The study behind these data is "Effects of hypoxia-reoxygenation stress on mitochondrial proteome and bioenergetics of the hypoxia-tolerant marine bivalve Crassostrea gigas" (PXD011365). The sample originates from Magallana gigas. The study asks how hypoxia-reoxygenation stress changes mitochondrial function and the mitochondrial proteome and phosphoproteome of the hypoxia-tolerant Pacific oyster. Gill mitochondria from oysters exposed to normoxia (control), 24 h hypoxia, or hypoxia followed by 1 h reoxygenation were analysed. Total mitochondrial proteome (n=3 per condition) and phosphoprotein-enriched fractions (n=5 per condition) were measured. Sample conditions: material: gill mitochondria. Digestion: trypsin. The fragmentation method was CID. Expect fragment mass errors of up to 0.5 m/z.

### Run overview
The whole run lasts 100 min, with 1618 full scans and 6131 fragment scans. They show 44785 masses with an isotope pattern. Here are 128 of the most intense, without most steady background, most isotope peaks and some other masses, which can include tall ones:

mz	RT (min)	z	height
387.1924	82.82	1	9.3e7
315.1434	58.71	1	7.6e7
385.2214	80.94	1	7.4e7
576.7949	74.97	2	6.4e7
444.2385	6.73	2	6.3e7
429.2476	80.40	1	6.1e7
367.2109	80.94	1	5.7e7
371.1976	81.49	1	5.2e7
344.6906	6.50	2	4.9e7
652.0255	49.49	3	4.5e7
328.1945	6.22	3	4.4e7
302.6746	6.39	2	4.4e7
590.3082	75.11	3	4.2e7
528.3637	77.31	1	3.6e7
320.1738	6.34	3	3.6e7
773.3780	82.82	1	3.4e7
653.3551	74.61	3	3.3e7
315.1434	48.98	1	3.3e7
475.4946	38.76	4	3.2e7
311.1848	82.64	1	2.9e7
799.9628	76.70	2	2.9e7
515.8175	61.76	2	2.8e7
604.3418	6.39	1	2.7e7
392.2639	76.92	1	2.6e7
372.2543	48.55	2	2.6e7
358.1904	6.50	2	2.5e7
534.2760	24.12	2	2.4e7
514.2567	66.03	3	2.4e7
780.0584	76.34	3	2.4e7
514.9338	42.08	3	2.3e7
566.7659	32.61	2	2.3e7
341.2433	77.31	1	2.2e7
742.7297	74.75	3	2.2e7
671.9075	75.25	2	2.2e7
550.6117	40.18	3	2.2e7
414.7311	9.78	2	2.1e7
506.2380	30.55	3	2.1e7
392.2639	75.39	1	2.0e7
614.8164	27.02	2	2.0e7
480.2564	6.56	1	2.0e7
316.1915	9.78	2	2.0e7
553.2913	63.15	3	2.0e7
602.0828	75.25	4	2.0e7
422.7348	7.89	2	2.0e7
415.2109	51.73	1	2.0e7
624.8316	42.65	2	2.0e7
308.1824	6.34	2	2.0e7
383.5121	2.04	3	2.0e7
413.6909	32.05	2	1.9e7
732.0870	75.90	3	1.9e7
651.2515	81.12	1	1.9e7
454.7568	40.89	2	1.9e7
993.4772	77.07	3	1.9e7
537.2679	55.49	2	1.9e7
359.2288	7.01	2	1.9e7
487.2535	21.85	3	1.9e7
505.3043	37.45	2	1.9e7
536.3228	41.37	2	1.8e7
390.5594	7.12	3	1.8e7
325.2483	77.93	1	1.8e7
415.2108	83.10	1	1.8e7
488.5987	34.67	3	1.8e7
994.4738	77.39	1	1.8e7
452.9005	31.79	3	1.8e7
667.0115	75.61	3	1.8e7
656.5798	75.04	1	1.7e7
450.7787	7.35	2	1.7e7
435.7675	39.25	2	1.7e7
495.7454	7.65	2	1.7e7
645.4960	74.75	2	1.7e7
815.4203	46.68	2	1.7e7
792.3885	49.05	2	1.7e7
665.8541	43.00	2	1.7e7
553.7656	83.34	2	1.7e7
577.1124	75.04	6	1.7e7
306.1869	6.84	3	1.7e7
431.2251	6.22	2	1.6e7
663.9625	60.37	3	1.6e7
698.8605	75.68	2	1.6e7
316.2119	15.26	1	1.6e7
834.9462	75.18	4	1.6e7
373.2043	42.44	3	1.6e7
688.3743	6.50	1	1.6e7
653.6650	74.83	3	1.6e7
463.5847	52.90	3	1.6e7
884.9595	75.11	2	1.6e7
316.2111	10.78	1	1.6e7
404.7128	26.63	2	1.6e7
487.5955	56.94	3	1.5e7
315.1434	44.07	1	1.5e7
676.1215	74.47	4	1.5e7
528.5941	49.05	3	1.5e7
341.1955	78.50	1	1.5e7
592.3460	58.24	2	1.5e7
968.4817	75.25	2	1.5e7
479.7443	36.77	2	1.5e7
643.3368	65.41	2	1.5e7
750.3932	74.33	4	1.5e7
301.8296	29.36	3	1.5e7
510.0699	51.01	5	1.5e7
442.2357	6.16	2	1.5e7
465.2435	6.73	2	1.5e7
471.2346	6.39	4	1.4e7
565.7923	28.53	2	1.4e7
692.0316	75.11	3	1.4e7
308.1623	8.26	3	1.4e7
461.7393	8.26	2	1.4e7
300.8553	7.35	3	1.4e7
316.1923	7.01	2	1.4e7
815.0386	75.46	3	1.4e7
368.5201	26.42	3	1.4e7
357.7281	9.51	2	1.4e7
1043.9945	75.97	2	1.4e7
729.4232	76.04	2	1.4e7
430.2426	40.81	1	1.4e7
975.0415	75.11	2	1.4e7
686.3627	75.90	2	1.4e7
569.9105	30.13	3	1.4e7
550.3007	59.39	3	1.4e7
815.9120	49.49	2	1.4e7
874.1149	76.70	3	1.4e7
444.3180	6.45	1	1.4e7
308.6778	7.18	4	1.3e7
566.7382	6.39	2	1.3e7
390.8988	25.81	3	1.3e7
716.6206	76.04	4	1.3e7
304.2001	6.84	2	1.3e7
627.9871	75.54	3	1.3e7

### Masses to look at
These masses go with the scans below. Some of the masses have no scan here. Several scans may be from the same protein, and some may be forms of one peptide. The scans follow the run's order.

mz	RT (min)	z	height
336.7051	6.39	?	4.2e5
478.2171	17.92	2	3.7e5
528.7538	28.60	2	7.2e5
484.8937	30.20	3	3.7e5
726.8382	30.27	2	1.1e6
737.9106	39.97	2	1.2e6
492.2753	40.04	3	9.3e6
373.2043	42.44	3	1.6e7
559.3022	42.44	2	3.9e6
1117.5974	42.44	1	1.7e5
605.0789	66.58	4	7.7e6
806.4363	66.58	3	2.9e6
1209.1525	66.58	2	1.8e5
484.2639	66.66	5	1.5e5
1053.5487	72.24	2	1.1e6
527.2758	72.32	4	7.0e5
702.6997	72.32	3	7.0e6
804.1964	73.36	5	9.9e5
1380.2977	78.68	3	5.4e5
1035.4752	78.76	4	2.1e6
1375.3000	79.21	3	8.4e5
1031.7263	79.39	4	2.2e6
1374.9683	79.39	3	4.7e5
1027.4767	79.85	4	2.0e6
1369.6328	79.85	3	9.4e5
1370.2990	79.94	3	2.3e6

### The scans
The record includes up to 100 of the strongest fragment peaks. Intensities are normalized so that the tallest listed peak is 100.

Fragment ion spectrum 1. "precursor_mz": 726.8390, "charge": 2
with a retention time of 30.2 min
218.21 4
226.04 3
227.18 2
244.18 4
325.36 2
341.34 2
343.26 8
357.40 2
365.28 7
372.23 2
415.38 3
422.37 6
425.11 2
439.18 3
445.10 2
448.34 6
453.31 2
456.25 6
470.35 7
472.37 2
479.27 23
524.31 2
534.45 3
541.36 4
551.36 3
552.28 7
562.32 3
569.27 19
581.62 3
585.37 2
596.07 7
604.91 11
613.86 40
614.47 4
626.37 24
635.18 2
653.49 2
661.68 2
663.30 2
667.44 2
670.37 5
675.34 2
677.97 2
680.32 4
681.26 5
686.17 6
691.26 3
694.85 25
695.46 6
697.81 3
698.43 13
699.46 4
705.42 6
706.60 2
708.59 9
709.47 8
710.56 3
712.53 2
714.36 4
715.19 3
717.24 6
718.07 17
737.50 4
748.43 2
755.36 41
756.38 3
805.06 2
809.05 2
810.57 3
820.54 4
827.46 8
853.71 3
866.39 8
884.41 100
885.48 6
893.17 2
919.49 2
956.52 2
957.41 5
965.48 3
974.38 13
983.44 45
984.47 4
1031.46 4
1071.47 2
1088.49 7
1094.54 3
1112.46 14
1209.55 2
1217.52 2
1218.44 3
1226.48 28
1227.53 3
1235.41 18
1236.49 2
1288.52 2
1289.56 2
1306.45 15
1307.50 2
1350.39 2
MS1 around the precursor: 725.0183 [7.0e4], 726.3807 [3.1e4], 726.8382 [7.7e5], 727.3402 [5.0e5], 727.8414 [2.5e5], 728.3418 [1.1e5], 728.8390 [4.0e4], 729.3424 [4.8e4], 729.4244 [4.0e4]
Ion assignments:
218.21	y2
341.34	b3
365.28	y3
422.37	y4
453.31	b4-NH3
470.35	b4
479.27	y5
541.36	a5
551.36	b5-H2O
552.28	b5-NH3
569.27	b5
604.91	y11-H2O(2+)
613.86	y11(2+)
626.37	y6
680.32	b6-H2O
698.43	b6
699.46	b6+i
718.07	precursor-H2O(2+)
755.36	y7
756.38	y7+i
827.46	b7
866.39	y8-H2O
884.41	y8
885.48	y8+i
957.41	b8-NH3
965.48	y9-H2O
974.38	b8
983.44	y9
984.47	y9+i
1031.46	b9
1071.47	b10-NH3
1088.49	b10
1094.54	y10-H2O
1112.46	y10
1209.55	y11-NH3
1217.52	b11-H2O
1218.44	b11-NH3
1226.48	y11
1227.53	y11+i
1235.41	b11
1236.49	b11+i
1288.52	b12-H2O
1306.45	b12
1307.50	b12+i
Assignment: LINEVEEM(ox)GGM(ox)AK (99%)
Protein: methylmalonyl-CoA mutase (CGI_10009501, K1QE55, Magallana gigas)

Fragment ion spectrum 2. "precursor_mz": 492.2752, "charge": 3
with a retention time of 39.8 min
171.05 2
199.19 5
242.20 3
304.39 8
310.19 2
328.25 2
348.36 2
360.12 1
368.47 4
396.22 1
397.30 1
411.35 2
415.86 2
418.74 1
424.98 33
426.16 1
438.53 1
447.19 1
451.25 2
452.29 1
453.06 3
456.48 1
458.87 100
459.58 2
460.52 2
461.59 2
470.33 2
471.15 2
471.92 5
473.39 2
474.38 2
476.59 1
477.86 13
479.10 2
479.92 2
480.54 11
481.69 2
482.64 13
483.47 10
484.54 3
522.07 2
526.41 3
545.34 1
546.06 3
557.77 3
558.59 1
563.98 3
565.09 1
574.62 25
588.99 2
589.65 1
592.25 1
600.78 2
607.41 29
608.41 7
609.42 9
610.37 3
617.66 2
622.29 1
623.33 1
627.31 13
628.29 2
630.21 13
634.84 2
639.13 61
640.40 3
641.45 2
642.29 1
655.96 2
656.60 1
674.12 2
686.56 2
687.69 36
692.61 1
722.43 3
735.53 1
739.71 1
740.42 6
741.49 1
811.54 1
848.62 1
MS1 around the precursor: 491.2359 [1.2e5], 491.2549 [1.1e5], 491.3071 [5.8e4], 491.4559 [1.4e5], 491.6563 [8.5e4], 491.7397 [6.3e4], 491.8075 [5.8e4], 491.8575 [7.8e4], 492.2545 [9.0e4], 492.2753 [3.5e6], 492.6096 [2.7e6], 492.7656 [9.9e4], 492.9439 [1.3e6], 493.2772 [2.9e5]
Ion assignments:
171.05	a2
199.19	b2
304.39	y5(2+)
310.19	b3-H2O
368.47	y6(2+)
424.98	y7(2+)
458.87	y12(3+)
480.54	y8-H2O(2+)
546.06	y9(2+)
574.62	y10(2+)
607.41	y5
608.41	y5+i
609.42	b6-H2O
610.37	b6-H2O+i
627.31	b6
628.29	b6+i
630.21	y11-H2O(2+) or y11-NH3(2+)
639.13	y11(2+)
687.69	y12(2+)
722.43	b7-H2O
740.42	b7
741.49	b7+i
Assignment: TPEGIEIKPVYTK (99%)
Protein: methylmalonyl-CoA mutase (CGI_10009501, K1QE55, Magallana gigas)

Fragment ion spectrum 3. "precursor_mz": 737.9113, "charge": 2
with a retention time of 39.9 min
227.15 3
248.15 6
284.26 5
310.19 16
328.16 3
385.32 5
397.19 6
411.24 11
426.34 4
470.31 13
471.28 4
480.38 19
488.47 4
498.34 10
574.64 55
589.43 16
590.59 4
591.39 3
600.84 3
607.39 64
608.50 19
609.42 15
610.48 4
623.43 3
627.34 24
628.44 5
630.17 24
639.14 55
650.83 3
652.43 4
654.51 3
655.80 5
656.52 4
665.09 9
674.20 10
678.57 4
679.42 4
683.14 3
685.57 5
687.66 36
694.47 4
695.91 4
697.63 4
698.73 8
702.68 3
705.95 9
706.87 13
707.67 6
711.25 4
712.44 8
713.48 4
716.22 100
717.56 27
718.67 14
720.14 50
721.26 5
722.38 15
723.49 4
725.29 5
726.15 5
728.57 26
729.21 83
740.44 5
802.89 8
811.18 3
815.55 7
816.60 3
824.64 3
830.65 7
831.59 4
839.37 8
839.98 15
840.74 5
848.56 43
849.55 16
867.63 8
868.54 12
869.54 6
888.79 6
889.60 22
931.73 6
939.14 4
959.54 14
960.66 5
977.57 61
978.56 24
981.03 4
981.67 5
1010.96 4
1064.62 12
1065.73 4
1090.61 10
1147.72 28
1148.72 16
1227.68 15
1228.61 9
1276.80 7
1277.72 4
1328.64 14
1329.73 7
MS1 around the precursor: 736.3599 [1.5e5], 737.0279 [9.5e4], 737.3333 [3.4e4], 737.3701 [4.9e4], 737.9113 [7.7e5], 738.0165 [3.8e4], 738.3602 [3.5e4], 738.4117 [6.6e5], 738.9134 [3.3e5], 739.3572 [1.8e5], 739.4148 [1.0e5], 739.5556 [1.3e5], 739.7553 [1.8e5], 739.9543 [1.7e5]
Same neutral mass as scan 2, at another charge and at about the same time. Recurring here: scan 2's b6, b7, y5, y10(2+), y11(2+) and y12(2+).
Ion assignments:
248.15	y2
310.19	b3-H2O
328.16	b3
385.32	b4
411.24	y3
470.31	a5
480.38	b5-H2O or y8-H2O(2+)
498.34	b5
574.64	y10(2+)
589.43	y5-H2O
590.59	y5-H2O+i
607.39	y5
608.50	y5+i
627.34	b6
628.44	b6+i
639.14	y11(2+)
665.09	b12(2+)
687.66	y12(2+)
712.44	a7
717.56	y6-H2O
718.67	y6-H2O+i
722.38	b7-H2O
723.49	b7-H2O+i
729.21	precursor-H2O(2+)
740.44	b7
848.56	y7
849.55	y7+i
868.54	b8
869.54	b8+i
959.54	y8-H2O
977.57	y8
978.56	y8+i
1064.62	b10
1065.73	b10+i
1090.61	y9
1147.72	y10
1148.72	y10+i
1227.68	b11
1228.61	b11+i
1276.80	y11
1277.72	y11+i
1328.64	b12
1329.73	b12+i
Assignment: TPEGIEIKPVYTK (99%)
Protein: methylmalonyl-CoA mutase (CGI_10009501, K1QE55, Magallana gigas)

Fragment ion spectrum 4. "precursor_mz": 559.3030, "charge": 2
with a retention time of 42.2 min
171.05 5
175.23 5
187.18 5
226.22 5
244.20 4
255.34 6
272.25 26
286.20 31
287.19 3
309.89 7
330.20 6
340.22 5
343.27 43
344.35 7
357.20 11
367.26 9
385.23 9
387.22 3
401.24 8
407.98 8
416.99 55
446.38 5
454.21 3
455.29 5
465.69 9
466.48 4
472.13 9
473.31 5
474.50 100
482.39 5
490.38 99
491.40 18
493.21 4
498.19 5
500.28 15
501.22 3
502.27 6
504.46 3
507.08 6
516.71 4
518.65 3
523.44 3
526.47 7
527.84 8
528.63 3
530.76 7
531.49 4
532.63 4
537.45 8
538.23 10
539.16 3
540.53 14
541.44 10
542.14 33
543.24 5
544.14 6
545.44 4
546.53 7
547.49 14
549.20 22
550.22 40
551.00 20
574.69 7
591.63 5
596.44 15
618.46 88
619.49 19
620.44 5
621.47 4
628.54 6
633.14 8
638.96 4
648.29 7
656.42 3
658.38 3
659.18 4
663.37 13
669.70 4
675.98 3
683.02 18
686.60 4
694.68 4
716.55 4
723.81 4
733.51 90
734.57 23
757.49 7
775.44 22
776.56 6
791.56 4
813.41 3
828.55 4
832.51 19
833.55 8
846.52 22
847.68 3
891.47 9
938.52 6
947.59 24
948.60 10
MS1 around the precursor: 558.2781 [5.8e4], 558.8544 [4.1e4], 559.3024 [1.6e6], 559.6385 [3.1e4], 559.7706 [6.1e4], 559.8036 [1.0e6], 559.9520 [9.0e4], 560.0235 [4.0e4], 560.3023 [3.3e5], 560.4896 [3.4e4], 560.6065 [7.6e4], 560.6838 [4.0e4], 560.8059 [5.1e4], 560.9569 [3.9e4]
Ion assignments:
175.23	y1
272.25	y2
286.20	b3
343.27	y3
357.20	a4
367.26	b4-H2O
385.23	b4
416.99	y7(2+)
474.50	y8(2+)
482.39	b5-H2O
490.38	y4
491.40	y4+i
500.28	b5
501.22	b5+i
550.22	precursor-H2O(2+)
618.46	y5
619.49	y5+i
628.54	b6
733.51	y6
734.57	y6+i
757.49	b7-H2O
775.44	b7
776.56	b7+i
828.55	b8-H2O
832.51	y7
833.55	y7+i
846.52	b8
847.68	b8+i
947.59	y8
948.60	y8+i
Assignment: GLDVDKFAPR (99%)
Protein: methylmalonyl-CoA mutase (CGI_10009501, K1QE55, Magallana gigas)

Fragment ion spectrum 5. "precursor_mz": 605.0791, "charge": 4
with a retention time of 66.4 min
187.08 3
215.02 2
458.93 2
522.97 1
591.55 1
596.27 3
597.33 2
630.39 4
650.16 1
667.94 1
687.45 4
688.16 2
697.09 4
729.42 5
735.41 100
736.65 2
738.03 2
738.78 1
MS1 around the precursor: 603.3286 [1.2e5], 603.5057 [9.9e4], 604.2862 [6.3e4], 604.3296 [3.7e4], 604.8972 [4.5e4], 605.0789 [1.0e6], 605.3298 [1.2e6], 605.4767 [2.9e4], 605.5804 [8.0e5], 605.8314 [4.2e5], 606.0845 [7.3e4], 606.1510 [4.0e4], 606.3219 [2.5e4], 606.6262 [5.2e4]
Ion assignments:
187.08	a2
215.02	b2
687.45	y12(2+)
697.09	y18(3+)
735.41	y6
738.03	y13(2+)
Assignment: DVDSLVWKTPEGIEIKPVYTK (90%)
Protein: methylmalonyl-CoA mutase (CGI_10009501, K1QE55, Magallana gigas)

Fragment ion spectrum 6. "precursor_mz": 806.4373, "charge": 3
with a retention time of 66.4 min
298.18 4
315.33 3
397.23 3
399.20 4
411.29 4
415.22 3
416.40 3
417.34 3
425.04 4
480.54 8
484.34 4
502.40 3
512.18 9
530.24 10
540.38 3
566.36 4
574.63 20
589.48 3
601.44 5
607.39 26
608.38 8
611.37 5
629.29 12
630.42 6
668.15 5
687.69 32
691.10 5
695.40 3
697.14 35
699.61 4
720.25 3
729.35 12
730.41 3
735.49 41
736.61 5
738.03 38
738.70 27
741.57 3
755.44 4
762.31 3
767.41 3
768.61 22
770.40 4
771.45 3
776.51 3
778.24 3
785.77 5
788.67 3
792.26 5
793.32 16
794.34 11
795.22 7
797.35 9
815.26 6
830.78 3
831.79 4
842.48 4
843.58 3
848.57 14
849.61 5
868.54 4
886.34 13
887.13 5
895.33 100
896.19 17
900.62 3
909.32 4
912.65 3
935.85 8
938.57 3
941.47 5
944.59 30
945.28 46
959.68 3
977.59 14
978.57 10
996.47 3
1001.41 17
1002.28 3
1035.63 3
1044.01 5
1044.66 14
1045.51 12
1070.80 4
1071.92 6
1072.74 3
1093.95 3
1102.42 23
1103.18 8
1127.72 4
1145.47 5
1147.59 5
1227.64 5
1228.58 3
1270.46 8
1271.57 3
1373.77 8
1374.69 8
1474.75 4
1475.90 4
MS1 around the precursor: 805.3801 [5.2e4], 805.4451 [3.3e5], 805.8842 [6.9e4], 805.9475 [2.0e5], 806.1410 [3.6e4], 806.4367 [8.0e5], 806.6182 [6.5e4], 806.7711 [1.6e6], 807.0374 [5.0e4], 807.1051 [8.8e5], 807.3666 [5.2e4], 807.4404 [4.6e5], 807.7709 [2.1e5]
The same neutral mass as scan 5, in a different charge state and at about the same time. The peaks in common include that scan's y6, y12(2+), y13(2+) and y18(3+).
Ion assignments:
399.20	b4-H2O
411.29	y3
417.34	b4
512.18	b5-H2O
530.24	b5
574.63	y10(2+)
607.39	y5
608.38	y5+i
611.37	b6-H2O
629.29	b6
630.42	b6+i
687.69	y12(2+)
697.14	y18(3+)
735.49	y6
736.61	y6+i
738.03	y13(2+)
797.35	b7-H2O
848.57	y7
849.61	y7+i
895.33	y15(2+)
944.59	y16(2+)
977.59	y8
978.57	y8+i
1001.41	y17(2+)
1044.66	b9 or y18(2+)
1102.42	y19(2+)
1373.77	y12
1374.69	y12+i
Assignment: DVDSLVWKTPEGIEIKPVYTK (99%)
Protein: methylmalonyl-CoA mutase (CGI_10009501, K1QE55, Magallana gigas)

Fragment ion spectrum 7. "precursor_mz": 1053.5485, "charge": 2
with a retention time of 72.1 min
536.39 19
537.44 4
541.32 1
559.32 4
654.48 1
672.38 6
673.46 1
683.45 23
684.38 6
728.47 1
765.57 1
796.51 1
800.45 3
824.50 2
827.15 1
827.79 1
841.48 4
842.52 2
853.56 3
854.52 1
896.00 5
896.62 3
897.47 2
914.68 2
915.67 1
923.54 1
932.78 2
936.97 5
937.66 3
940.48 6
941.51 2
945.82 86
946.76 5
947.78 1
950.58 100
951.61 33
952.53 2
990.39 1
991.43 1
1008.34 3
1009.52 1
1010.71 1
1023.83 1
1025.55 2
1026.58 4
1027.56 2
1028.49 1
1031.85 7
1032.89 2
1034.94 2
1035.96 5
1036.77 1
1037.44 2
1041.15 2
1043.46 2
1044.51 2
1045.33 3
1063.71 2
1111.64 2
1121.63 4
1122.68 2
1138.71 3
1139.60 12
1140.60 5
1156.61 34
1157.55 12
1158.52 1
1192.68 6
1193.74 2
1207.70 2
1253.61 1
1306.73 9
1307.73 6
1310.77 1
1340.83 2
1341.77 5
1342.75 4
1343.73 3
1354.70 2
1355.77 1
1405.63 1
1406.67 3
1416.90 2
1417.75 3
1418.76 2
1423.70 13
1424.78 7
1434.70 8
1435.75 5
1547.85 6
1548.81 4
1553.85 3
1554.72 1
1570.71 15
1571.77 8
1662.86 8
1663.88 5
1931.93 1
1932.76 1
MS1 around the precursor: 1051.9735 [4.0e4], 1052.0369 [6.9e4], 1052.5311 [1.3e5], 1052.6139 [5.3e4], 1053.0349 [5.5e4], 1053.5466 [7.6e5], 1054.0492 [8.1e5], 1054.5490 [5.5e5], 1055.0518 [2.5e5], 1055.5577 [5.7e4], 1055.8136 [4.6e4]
Ion assignments:
536.39	y4
537.44	y4+i
559.32	b5
672.38	b6
673.46	b6+i
683.45	y5
684.38	y5+i
796.51	y6
800.45	b7
853.56	y7
854.52	y7+i
896.00	y15(2+)
945.82	y16(2+)
950.58	y8
951.61	y8+i
1025.55	b9-H2O
1026.58	b9-NH3
1027.56	b9-NH3+i
1043.46	b9
1138.71	b10-H2O
1139.60	b10-NH3
1140.60	b10-NH3+i
1156.61	b10
1157.55	b10+i
1192.68	y10
1193.74	y10+i
1253.61	b11
1306.73	y11
1307.73	y11+i
1406.67	b13-NH3
1416.90	y12-H2O
1417.75	y12-NH3
1418.76	y12-NH3+i
1423.70	b13
1424.78	b13+i
1434.70	y12
1435.75	y12+i
1547.85	y13
1548.81	y13+i
1553.85	b14-NH3
1554.72	b14-NH3+i
1570.71	b14
1571.77	b14+i
1662.86	y14
1663.88	y14+i
Assignment: TDVKDIQNEIPGLFPYTR (99%)
Protein: methylmalonyl-CoA mutase (CGI_10009501, K1QE55, Magallana gigas)

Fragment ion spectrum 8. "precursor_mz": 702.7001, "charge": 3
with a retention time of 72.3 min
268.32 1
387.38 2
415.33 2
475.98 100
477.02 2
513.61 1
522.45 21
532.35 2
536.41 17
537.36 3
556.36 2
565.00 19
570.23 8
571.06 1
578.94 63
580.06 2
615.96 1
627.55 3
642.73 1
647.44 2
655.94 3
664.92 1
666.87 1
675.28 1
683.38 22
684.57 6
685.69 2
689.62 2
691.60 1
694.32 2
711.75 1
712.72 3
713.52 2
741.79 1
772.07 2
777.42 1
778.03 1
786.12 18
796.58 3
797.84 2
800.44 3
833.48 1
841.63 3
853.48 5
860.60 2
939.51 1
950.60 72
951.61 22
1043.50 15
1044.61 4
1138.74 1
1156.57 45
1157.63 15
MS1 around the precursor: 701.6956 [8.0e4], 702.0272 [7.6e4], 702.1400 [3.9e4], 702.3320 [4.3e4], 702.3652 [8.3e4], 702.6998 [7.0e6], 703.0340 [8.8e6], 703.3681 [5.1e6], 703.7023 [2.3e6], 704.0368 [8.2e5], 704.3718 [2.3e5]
The same neutral mass as scan 7, at another charge and at about the same time. The peaks in common include scan 7's b7, b9, b10, y4, y5, y6, y7 and y8.
Ion assignments:
475.98	y8(2+)
522.45	b9(2+)
536.41	y4
537.36	y4+i
578.94	b10(2+)
627.55	b11(2+)
655.94	b12(2+)
683.38	y5
684.57	y5+i
712.72	b13(2+)
786.12	b14(2+)
796.58	y6
800.44	b7
853.48	y7
950.60	y8
951.61	y8+i
1043.50	b9
1044.61	b9+i
1156.57	b10
1157.63	b10+i
Assignment: TDVKDIQNEIPGLFPYTR (90%)
Protein: methylmalonyl-CoA mutase (CGI_10009501, K1QE55, Magallana gigas)

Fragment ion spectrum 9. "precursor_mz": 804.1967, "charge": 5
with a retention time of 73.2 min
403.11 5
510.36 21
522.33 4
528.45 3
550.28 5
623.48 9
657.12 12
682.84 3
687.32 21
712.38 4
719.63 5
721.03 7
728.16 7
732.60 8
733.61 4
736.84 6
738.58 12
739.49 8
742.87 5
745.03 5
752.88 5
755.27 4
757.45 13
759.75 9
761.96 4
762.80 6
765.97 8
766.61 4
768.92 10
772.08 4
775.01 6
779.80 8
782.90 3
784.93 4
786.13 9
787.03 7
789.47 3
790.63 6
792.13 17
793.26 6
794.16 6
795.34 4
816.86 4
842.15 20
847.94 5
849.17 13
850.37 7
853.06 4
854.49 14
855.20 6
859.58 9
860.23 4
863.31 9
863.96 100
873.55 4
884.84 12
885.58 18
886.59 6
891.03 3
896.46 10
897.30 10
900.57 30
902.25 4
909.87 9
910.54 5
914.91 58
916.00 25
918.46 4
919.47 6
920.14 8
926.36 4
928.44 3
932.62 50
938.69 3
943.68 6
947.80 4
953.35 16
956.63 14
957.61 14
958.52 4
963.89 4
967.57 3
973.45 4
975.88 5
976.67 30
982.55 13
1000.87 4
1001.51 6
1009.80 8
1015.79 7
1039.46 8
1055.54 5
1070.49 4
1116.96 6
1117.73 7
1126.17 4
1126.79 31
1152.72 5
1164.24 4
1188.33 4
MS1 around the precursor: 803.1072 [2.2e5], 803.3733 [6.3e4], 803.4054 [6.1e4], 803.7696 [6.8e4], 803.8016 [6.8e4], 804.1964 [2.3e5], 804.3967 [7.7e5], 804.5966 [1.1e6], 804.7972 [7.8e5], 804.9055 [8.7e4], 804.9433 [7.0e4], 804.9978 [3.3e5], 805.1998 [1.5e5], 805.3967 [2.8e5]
Ion assignments:
510.36	y4
623.48	y5
657.12	y12(2+)
738.58	y6
849.17	y16(2+)
854.49	b8
884.84	y17(2+)
885.58	y7
886.59	y7+i
956.63	y8
Assignment: QYAGFSTVEESNKFYRDNIAAGQQGLSVAFDLPTHR (90%)
Protein: methylmalonyl-CoA mutase (CGI_10009501, K1QE55, Magallana gigas)

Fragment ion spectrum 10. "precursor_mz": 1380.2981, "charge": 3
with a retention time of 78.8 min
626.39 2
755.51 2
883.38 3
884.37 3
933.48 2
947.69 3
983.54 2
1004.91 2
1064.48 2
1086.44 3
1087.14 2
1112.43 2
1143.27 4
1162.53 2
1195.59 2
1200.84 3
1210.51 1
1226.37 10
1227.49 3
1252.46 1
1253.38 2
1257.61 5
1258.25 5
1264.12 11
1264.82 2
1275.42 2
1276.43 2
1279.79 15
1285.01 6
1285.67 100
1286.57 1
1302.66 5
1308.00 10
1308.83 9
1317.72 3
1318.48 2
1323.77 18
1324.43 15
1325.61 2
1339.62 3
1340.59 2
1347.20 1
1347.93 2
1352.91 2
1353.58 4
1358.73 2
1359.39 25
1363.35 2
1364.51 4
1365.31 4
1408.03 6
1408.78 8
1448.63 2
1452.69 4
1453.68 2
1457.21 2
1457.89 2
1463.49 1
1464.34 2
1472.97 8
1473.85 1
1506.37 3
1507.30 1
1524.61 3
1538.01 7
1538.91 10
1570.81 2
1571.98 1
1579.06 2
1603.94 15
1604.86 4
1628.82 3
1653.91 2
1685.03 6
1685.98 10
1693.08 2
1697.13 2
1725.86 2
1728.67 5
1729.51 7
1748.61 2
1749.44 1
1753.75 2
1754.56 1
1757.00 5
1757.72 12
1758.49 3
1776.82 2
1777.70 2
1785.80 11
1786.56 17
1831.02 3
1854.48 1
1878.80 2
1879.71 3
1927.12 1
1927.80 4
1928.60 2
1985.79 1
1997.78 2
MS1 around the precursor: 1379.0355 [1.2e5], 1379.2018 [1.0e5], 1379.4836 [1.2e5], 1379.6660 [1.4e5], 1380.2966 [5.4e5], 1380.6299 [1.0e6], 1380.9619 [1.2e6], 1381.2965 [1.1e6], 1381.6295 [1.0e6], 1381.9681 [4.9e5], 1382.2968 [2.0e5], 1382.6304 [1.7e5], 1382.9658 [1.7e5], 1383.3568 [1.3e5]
Against scan 1, this peptide measures about 2686.21 Da heavier. The peaks in common include that scan's y8, y9 and y11.
Ion assignments:
884.37	y8
933.48	b9
983.54	y9
1064.48	b10
1086.44	y19(2+)
1143.27	y20(2+)
1195.59	b11
1200.84	y21(2+)
1226.37	y11
1227.49	y11+i
1257.61	y22(2+)
1285.67	y34(3+)
1308.00	y23(2+)
1323.77	y35(3+)
1324.43	b12
1325.61	b12+i
1339.62	y12
1340.59	y12+i
1452.69	y13
1453.68	y13+i
1457.21	b26(2+)
1472.97	y26(2+)
1524.61	b14
1603.94	y28(2+)
1693.08	b30(2+)
1757.72	y31(2+) or b31(2+)
1785.80	y32(2+)
1831.02	b32(2+)
Assignment: VADPWGGSYMMESLTNDIYDEALKLINEVEEM(ox)GGM(ox)AK (90%)
Protein: methylmalonyl-CoA mutase (CGI_10009501, K1QE55, Magallana gigas)

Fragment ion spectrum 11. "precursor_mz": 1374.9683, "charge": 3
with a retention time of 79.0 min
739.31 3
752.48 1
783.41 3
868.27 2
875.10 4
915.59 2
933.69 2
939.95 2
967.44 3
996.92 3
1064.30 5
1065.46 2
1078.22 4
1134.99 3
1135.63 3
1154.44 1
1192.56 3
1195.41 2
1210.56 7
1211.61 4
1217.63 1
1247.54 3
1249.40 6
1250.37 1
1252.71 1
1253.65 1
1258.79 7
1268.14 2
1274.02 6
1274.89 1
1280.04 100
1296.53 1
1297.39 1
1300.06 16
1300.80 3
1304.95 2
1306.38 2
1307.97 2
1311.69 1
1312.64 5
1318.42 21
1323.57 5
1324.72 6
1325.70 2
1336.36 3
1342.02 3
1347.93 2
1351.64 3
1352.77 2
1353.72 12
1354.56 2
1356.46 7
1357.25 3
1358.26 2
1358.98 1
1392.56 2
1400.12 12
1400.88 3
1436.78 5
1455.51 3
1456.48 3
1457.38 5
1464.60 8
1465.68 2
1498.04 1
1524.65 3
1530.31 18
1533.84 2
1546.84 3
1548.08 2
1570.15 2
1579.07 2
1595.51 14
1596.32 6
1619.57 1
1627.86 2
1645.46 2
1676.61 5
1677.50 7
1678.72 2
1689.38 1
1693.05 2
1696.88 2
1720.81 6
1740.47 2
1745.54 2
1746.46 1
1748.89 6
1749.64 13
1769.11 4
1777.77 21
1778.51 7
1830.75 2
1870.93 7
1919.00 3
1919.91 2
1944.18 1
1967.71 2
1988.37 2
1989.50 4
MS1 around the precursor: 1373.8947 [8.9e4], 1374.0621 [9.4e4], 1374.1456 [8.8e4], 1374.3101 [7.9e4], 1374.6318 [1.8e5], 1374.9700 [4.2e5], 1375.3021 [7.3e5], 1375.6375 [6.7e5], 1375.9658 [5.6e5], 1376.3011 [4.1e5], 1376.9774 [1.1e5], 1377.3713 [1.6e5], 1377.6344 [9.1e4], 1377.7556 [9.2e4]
Against scan 10, this peptide measures about 15.99 Da lighter. The peaks in common include that scan's b12, b14 and b26(2+). Shifted by that mass, divided by the ion's charge: that scan's y9 to 967.44, y11 to 1210.56, y12 to 1323.57, y13 to 1436.78, y23(2+) to 1300.06.
Ion assignments:
739.31	y7
875.10	y16(2+)
967.44	y9
1210.56	y11
1211.61	y11+i
1280.04	b23(2+) or y34(3+)
1300.06	y23(2+)
1318.42	y35(3+)
1323.57	y12
1324.72	b12
1325.70	b12+i
1400.12	y25(2+)
1436.78	y13
1457.38	b26(2+)
1524.65	b14
1530.31	y27(2+)
1546.84	y14-H2O
1595.51	y28(2+)
1677.50	y29(2+)
1720.81	y30(2+)
1748.89	y16
1749.64	y31(2+)
1777.77	y32(2+)
1870.93	y33(2+)
Assignment: VADPWGGSYMMESLTNDIYDEALKLINEVEEM(ox)GGMAK (70%); alternatively VADPWGGSYMMESLTNDIYDEALKLINEVEEMGGM(ox)AK (20%)
The doubt is over which residue is modified.
Protein: methylmalonyl-CoA mutase (CGI_10009501, K1QE55, Magallana gigas)

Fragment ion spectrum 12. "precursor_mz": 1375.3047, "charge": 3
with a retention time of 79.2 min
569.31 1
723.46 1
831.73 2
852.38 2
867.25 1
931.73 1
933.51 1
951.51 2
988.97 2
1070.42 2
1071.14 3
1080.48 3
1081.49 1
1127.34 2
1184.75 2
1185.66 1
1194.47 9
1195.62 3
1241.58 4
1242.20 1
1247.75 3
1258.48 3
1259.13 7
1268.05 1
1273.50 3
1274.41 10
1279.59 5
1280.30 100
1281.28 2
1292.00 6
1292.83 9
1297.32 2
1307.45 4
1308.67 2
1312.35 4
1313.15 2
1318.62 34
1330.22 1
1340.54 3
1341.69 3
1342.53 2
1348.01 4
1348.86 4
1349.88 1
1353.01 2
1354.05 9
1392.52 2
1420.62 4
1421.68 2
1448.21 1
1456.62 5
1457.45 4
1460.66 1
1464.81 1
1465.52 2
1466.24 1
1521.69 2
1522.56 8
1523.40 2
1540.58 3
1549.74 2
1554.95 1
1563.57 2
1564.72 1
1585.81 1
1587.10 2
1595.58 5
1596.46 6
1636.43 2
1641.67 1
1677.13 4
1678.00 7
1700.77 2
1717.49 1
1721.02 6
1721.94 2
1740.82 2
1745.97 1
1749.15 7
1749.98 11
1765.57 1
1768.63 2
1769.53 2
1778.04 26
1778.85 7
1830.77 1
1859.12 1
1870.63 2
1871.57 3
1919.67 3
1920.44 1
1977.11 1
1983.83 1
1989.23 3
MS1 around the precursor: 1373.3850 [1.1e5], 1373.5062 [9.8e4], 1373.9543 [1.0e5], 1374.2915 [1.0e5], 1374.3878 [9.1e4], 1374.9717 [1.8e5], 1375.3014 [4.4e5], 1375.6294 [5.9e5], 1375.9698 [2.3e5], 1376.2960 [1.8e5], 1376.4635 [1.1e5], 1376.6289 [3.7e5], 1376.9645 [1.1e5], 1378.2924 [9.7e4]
Ion assignments:
852.38	y8
1127.34	y20(2+)
1194.47	y11
1195.62	y11+i
1241.58	y22(2+)
1247.75	y33(3+)
1274.41	y34-NH3(3+) or y34-H2O(3+)
1280.30	y34(3+)
1292.00	y23(2+)
1307.45	y12
1318.62	y35(3+)
1340.54	b12
1341.69	b12+i
1348.86	y24(2+)
1392.52	y25(2+)
1420.62	y13
1421.68	y13+i
1465.52	b26(2+)
1540.58	b14
1636.43	b29(2+)
1677.13	y29(2+)
1721.02	y30(2+)
1749.15	y31(2+)
1778.04	y32(2+)
1919.67	y34(2+)
1989.23	b36(2+)
Assignment: VADPWGGSYM(ox)MESLTNDIYDEALKLINEVEEMGGMAK selected as M+1 (50%); alternatively VADPWGGSYMM(ox)ESLTNDIYDEALKLINEVEEMGGMAK selected as M+1 (40%)
The doubt is over which residue is modified.
Protein: methylmalonyl-CoA mutase (CGI_10009501, K1QE55, Magallana gigas)

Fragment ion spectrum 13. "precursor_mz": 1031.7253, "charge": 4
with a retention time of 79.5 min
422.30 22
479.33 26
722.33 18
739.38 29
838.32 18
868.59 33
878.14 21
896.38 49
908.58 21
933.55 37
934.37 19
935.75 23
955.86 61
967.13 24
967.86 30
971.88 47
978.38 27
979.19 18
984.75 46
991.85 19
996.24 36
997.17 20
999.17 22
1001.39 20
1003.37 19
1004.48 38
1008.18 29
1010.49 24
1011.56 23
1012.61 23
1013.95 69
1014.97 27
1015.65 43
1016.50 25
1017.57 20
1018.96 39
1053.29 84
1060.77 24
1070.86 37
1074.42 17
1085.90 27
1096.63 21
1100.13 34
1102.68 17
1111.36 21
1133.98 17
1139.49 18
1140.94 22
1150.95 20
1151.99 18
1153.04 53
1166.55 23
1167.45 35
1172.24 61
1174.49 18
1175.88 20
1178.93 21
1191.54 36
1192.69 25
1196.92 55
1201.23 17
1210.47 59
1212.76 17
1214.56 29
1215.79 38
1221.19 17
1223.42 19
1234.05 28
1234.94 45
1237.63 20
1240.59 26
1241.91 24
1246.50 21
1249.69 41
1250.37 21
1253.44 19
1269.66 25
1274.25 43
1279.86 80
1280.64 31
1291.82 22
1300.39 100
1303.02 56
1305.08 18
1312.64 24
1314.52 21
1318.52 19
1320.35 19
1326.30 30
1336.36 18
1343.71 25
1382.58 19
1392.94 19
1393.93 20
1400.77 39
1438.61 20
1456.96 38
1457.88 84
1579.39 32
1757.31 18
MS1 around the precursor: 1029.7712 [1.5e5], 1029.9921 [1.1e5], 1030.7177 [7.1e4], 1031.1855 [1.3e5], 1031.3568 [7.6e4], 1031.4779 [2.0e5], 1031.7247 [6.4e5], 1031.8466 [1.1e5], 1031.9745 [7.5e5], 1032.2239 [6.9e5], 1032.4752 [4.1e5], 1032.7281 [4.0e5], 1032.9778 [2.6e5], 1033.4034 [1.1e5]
Ion assignments:
422.30	y4
479.33	y5
722.33	y7-NH3
739.38	y7
868.59	y8
933.55	b9
934.37	b9+i
984.75	b18(2+)
1096.63	y10
1210.47	y11
1214.56	b22-H2O(2+)
1223.42	b22(2+)
1249.69	y22(2+)
1279.86	b23(2+) or y34(3+)
1300.39	y23(2+)
1318.52	y35(3+)
1456.96	b26(2+)
1757.31	b31(2+)
Assignment: VADPWGGSYMMESLTNDIYDEALKLINEVEEMGGM(ox)AK selected as M+1 (85%); alternatively VADPWGGSYMMESLTNDIYDEALKLINEVEEM(ox)GGMAK selected as M+1 (10%)
The doubt is over which residue is modified.
Protein: methylmalonyl-CoA mutase (CGI_10009501, K1QE55, Magallana gigas)

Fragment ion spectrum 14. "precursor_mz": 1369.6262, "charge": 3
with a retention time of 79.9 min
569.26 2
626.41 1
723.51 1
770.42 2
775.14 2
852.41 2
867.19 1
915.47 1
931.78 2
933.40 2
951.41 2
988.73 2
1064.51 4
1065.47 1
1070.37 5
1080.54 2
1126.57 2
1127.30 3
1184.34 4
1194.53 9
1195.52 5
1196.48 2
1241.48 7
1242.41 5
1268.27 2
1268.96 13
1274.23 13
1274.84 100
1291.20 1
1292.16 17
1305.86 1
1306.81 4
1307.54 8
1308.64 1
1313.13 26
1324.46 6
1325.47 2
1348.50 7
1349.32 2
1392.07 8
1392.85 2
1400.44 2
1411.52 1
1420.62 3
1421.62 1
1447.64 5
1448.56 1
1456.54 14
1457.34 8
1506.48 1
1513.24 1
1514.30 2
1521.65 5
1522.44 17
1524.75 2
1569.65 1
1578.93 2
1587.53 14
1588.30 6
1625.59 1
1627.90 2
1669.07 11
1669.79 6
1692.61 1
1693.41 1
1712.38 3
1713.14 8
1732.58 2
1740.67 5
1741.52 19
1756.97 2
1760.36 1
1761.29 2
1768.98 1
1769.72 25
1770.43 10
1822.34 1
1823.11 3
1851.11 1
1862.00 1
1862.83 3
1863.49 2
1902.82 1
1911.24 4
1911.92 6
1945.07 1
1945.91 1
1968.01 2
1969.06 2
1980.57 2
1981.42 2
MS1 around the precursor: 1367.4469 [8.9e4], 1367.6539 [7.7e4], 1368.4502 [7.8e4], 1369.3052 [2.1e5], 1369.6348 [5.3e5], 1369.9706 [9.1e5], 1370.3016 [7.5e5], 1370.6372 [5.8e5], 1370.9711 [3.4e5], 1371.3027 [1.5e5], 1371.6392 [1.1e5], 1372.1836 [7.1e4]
Against scan 10, the neutral mass is about 32.02 Da lighter. Shared peaks include that scan's b10, b12 and b14. Moved by the same mass, divided by the ion's charge: scan 10's y8 to 852.41, y11 to 1194.53, y12 to 1307.54, y13 to 1420.62, y19(2+) to 1070.37.
Ion assignments:
775.14	y14(2+)
852.41	y8
1064.51	b10
1065.47	b10+i
1070.37	y19(2+)
1127.30	y20(2+)
1194.53	y11
1241.48	y22(2+)
1268.96	y34-H2O(3+) or y34-NH3(3+)
1274.84	y34(3+)
1292.16	y23(2+)
1307.54	y12
1308.64	y12+i
1313.13	y35(3+)
1324.46	b12
1325.47	b12+i
1348.50	y24(2+)
1420.62	y13
1421.62	y13+i
1456.54	y26(2+)
1514.30	b27(2+)
1522.44	y27(2+)
1524.75	b14
1587.53	y28(2+)
1669.07	y29(2+)
1741.52	y31(2+)
1769.72	y32(2+)
1823.11	b32(2+)
1862.83	y33(2+)
1911.24	y34(2+)
1968.01	b18
Assignment: VADPWGGSYMMESLTNDIYDEALKLINEVEEMGGMAK (99%)
Protein: methylmalonyl-CoA mutase (CGI_10009501, K1QE55, Magallana gigas)

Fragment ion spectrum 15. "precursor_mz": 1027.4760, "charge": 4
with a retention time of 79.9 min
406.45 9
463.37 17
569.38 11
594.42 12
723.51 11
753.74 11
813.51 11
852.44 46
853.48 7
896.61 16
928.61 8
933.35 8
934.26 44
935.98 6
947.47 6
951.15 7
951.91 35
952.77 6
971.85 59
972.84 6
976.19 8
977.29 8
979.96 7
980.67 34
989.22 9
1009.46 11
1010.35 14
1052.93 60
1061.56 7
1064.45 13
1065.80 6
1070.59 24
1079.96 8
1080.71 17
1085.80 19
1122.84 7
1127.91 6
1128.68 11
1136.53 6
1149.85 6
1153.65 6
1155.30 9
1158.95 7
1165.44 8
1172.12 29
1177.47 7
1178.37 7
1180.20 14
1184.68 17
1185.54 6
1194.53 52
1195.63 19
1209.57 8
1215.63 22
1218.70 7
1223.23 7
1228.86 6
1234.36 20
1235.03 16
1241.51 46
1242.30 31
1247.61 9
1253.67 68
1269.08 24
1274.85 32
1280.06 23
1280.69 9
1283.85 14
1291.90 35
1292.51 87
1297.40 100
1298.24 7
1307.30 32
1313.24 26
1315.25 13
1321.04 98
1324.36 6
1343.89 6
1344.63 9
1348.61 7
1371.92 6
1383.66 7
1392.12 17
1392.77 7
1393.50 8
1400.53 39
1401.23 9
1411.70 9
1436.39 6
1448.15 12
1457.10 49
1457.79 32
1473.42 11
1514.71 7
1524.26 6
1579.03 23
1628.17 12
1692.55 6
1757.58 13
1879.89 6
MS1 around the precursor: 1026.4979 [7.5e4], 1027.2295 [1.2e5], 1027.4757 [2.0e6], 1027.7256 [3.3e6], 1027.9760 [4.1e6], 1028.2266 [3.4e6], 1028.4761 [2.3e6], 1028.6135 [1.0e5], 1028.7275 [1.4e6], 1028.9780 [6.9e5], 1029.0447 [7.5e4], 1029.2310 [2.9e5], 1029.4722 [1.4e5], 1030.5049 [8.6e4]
The same neutral mass as scan 14, at another charge and at about the same time. Shared peaks include that scan's y8, y11, y19(2+), y22(2+), y23(2+), y24(2+), y34(3+) and y35(3+).
Ion assignments:
406.45	y4
463.37	y5
569.38	b5
594.42	y6
723.51	y7
813.51	b15(2+)
852.44	y8
853.48	y8+i
933.35	b9
971.85	y26(3+)
989.22	y18(2+)
1061.56	y19-H2O(2+)
1064.45	b10
1070.59	y19(2+)
1080.71	y10
1184.68	y21(2+)
1194.53	y11
1241.51	y22(2+)
1274.85	y34(3+)
1280.06	b23(2+)
1292.51	y23(2+)
1313.24	y35(3+)
1348.61	y24(2+)
1393.50	b13-H2O
1400.53	b25(2+)
1411.70	b13
1457.10	y26(2+) or b26(2+)
1579.03	b28(2+) or y28-H2O(2+)
1628.17	b29(2+)
1757.58	b31(2+)
1879.89	b34(2+)
Assignment: VADPWGGSYMMESLTNDIYDEALKLINEVEEMGGMAK (99%)
Protein: methylmalonyl-CoA mutase (CGI_10009501, K1QE55, Magallana gigas)

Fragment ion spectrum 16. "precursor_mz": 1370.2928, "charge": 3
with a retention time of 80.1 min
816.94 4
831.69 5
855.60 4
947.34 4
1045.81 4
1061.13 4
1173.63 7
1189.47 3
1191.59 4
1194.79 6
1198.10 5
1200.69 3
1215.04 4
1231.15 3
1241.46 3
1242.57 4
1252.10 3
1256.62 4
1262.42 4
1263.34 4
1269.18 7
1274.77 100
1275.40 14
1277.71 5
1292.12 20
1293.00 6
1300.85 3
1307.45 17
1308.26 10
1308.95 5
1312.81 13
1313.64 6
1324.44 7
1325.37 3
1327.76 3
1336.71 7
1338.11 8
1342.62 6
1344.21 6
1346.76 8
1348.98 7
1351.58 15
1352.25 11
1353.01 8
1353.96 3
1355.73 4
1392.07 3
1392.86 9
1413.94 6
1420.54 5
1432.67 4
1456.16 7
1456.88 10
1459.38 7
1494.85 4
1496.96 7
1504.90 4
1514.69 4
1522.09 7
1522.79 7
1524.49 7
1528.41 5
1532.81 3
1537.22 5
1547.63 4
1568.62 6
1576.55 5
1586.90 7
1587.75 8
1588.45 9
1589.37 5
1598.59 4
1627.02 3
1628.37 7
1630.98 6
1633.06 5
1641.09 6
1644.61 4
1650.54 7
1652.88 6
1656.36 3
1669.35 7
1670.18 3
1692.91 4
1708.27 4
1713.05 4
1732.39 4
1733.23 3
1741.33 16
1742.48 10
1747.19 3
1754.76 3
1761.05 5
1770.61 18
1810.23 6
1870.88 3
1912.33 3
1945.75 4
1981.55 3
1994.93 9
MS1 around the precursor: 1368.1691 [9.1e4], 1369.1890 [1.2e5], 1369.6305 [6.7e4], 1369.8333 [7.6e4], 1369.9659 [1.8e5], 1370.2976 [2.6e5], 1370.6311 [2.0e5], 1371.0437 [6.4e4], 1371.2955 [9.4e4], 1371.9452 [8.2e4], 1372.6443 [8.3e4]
Ion assignments:
1275.40	y34(3+)
1324.44	b12
1325.37	b12+i
1588.45	y28(2+)
1741.33	b31-H2O(2+)
1770.61	y32(2+)
Assignment: VADPWGGSYMMESLTNDIYDEALKLINEVEDM(ox)GGMAK (50%); alternatively VADPWGGSYMMESLTNDIYDEALKLINEVEDMGGM(ox)AK (40%)
The doubt is over which residue is modified.
Protein: a variant or close relative of methylmalonyl-CoA mutase (CGI_10009501, K1QE55, Magallana gigas)

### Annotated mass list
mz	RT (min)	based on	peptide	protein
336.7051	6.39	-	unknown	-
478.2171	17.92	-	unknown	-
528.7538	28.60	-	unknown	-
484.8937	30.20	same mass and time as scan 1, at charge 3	LINEVEEM(ox)GGM(ox)AK	methylmalonyl-CoA mutase (K1QE55)
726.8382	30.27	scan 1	LINEVEEM(ox)GGM(ox)AK	methylmalonyl-CoA mutase (K1QE55)
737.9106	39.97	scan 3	TPEGIEIKPVYTK	methylmalonyl-CoA mutase (K1QE55)
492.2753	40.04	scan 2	TPEGIEIKPVYTK	methylmalonyl-CoA mutase (K1QE55)
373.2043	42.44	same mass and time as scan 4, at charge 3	GLDVDKFAPR	methylmalonyl-CoA mutase (K1QE55)
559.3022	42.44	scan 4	GLDVDKFAPR	methylmalonyl-CoA mutase (K1QE55)
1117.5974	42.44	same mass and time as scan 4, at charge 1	GLDVDKFAPR	methylmalonyl-CoA mutase (K1QE55)
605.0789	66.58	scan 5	DVDSLVWKTPEGIEIKPVYTK	methylmalonyl-CoA mutase (K1QE55)
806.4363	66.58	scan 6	DVDSLVWKTPEGIEIKPVYTK	methylmalonyl-CoA mutase (K1QE55)
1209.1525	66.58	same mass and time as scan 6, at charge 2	DVDSLVWKTPEGIEIKPVYTK	methylmalonyl-CoA mutase (K1QE55)
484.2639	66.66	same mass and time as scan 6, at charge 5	DVDSLVWKTPEGIEIKPVYTK	methylmalonyl-CoA mutase (K1QE55)
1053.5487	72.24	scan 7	TDVKDIQNEIPGLFPYTR	methylmalonyl-CoA mutase (K1QE55)
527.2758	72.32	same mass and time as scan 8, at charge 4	TDVKDIQNEIPGLFPYTR	methylmalonyl-CoA mutase (K1QE55)
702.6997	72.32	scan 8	TDVKDIQNEIPGLFPYTR	methylmalonyl-CoA mutase (K1QE55)
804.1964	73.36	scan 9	QYAGFSTVEESNKFYRDNIAAGQQGLSVAFDLPTHR	methylmalonyl-CoA mutase (K1QE55)
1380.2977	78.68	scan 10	VADPWGGSYMMESLTNDIYDEALKLINEVEEM(ox)GGM(ox)AK	methylmalonyl-CoA mutase (K1QE55)
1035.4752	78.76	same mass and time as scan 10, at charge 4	VADPWGGSYMMESLTNDIYDEALKLINEVEEM(ox)GGM(ox)AK	methylmalonyl-CoA mutase (K1QE55)
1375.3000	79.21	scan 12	VADPWGGSYM(ox)MESLTNDIYDEALKLINEVEEMGGMAK selected as M+1 (site uncertain)	methylmalonyl-CoA mutase (K1QE55)
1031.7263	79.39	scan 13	VADPWGGSYMMESLTNDIYDEALKLINEVEEMGGM(ox)AK selected as M+1 (site uncertain)	methylmalonyl-CoA mutase (K1QE55)
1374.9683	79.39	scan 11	VADPWGGSYMMESLTNDIYDEALKLINEVEEM(ox)GGMAK (site uncertain)	methylmalonyl-CoA mutase (K1QE55)
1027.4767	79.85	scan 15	VADPWGGSYMMESLTNDIYDEALKLINEVEEMGGMAK	methylmalonyl-CoA mutase (K1QE55)
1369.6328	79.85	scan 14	VADPWGGSYMMESLTNDIYDEALKLINEVEEMGGMAK	methylmalonyl-CoA mutase (K1QE55)
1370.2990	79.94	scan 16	VADPWGGSYMMESLTNDIYDEALKLINEVEDM(ox)GGMAK (site uncertain)	a variant or close relative of methylmalonyl-CoA mutase (K1QE55)

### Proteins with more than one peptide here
- Scans 1, 2, 3, 4, 5, 6, 7, 8, 9, 10, 11, 12, 13, 14, 15 and 16: 8 peptides of methylmalonyl-CoA mutase (CGI_10009501, K1QE55, Magallana gigas) or of its close relatives.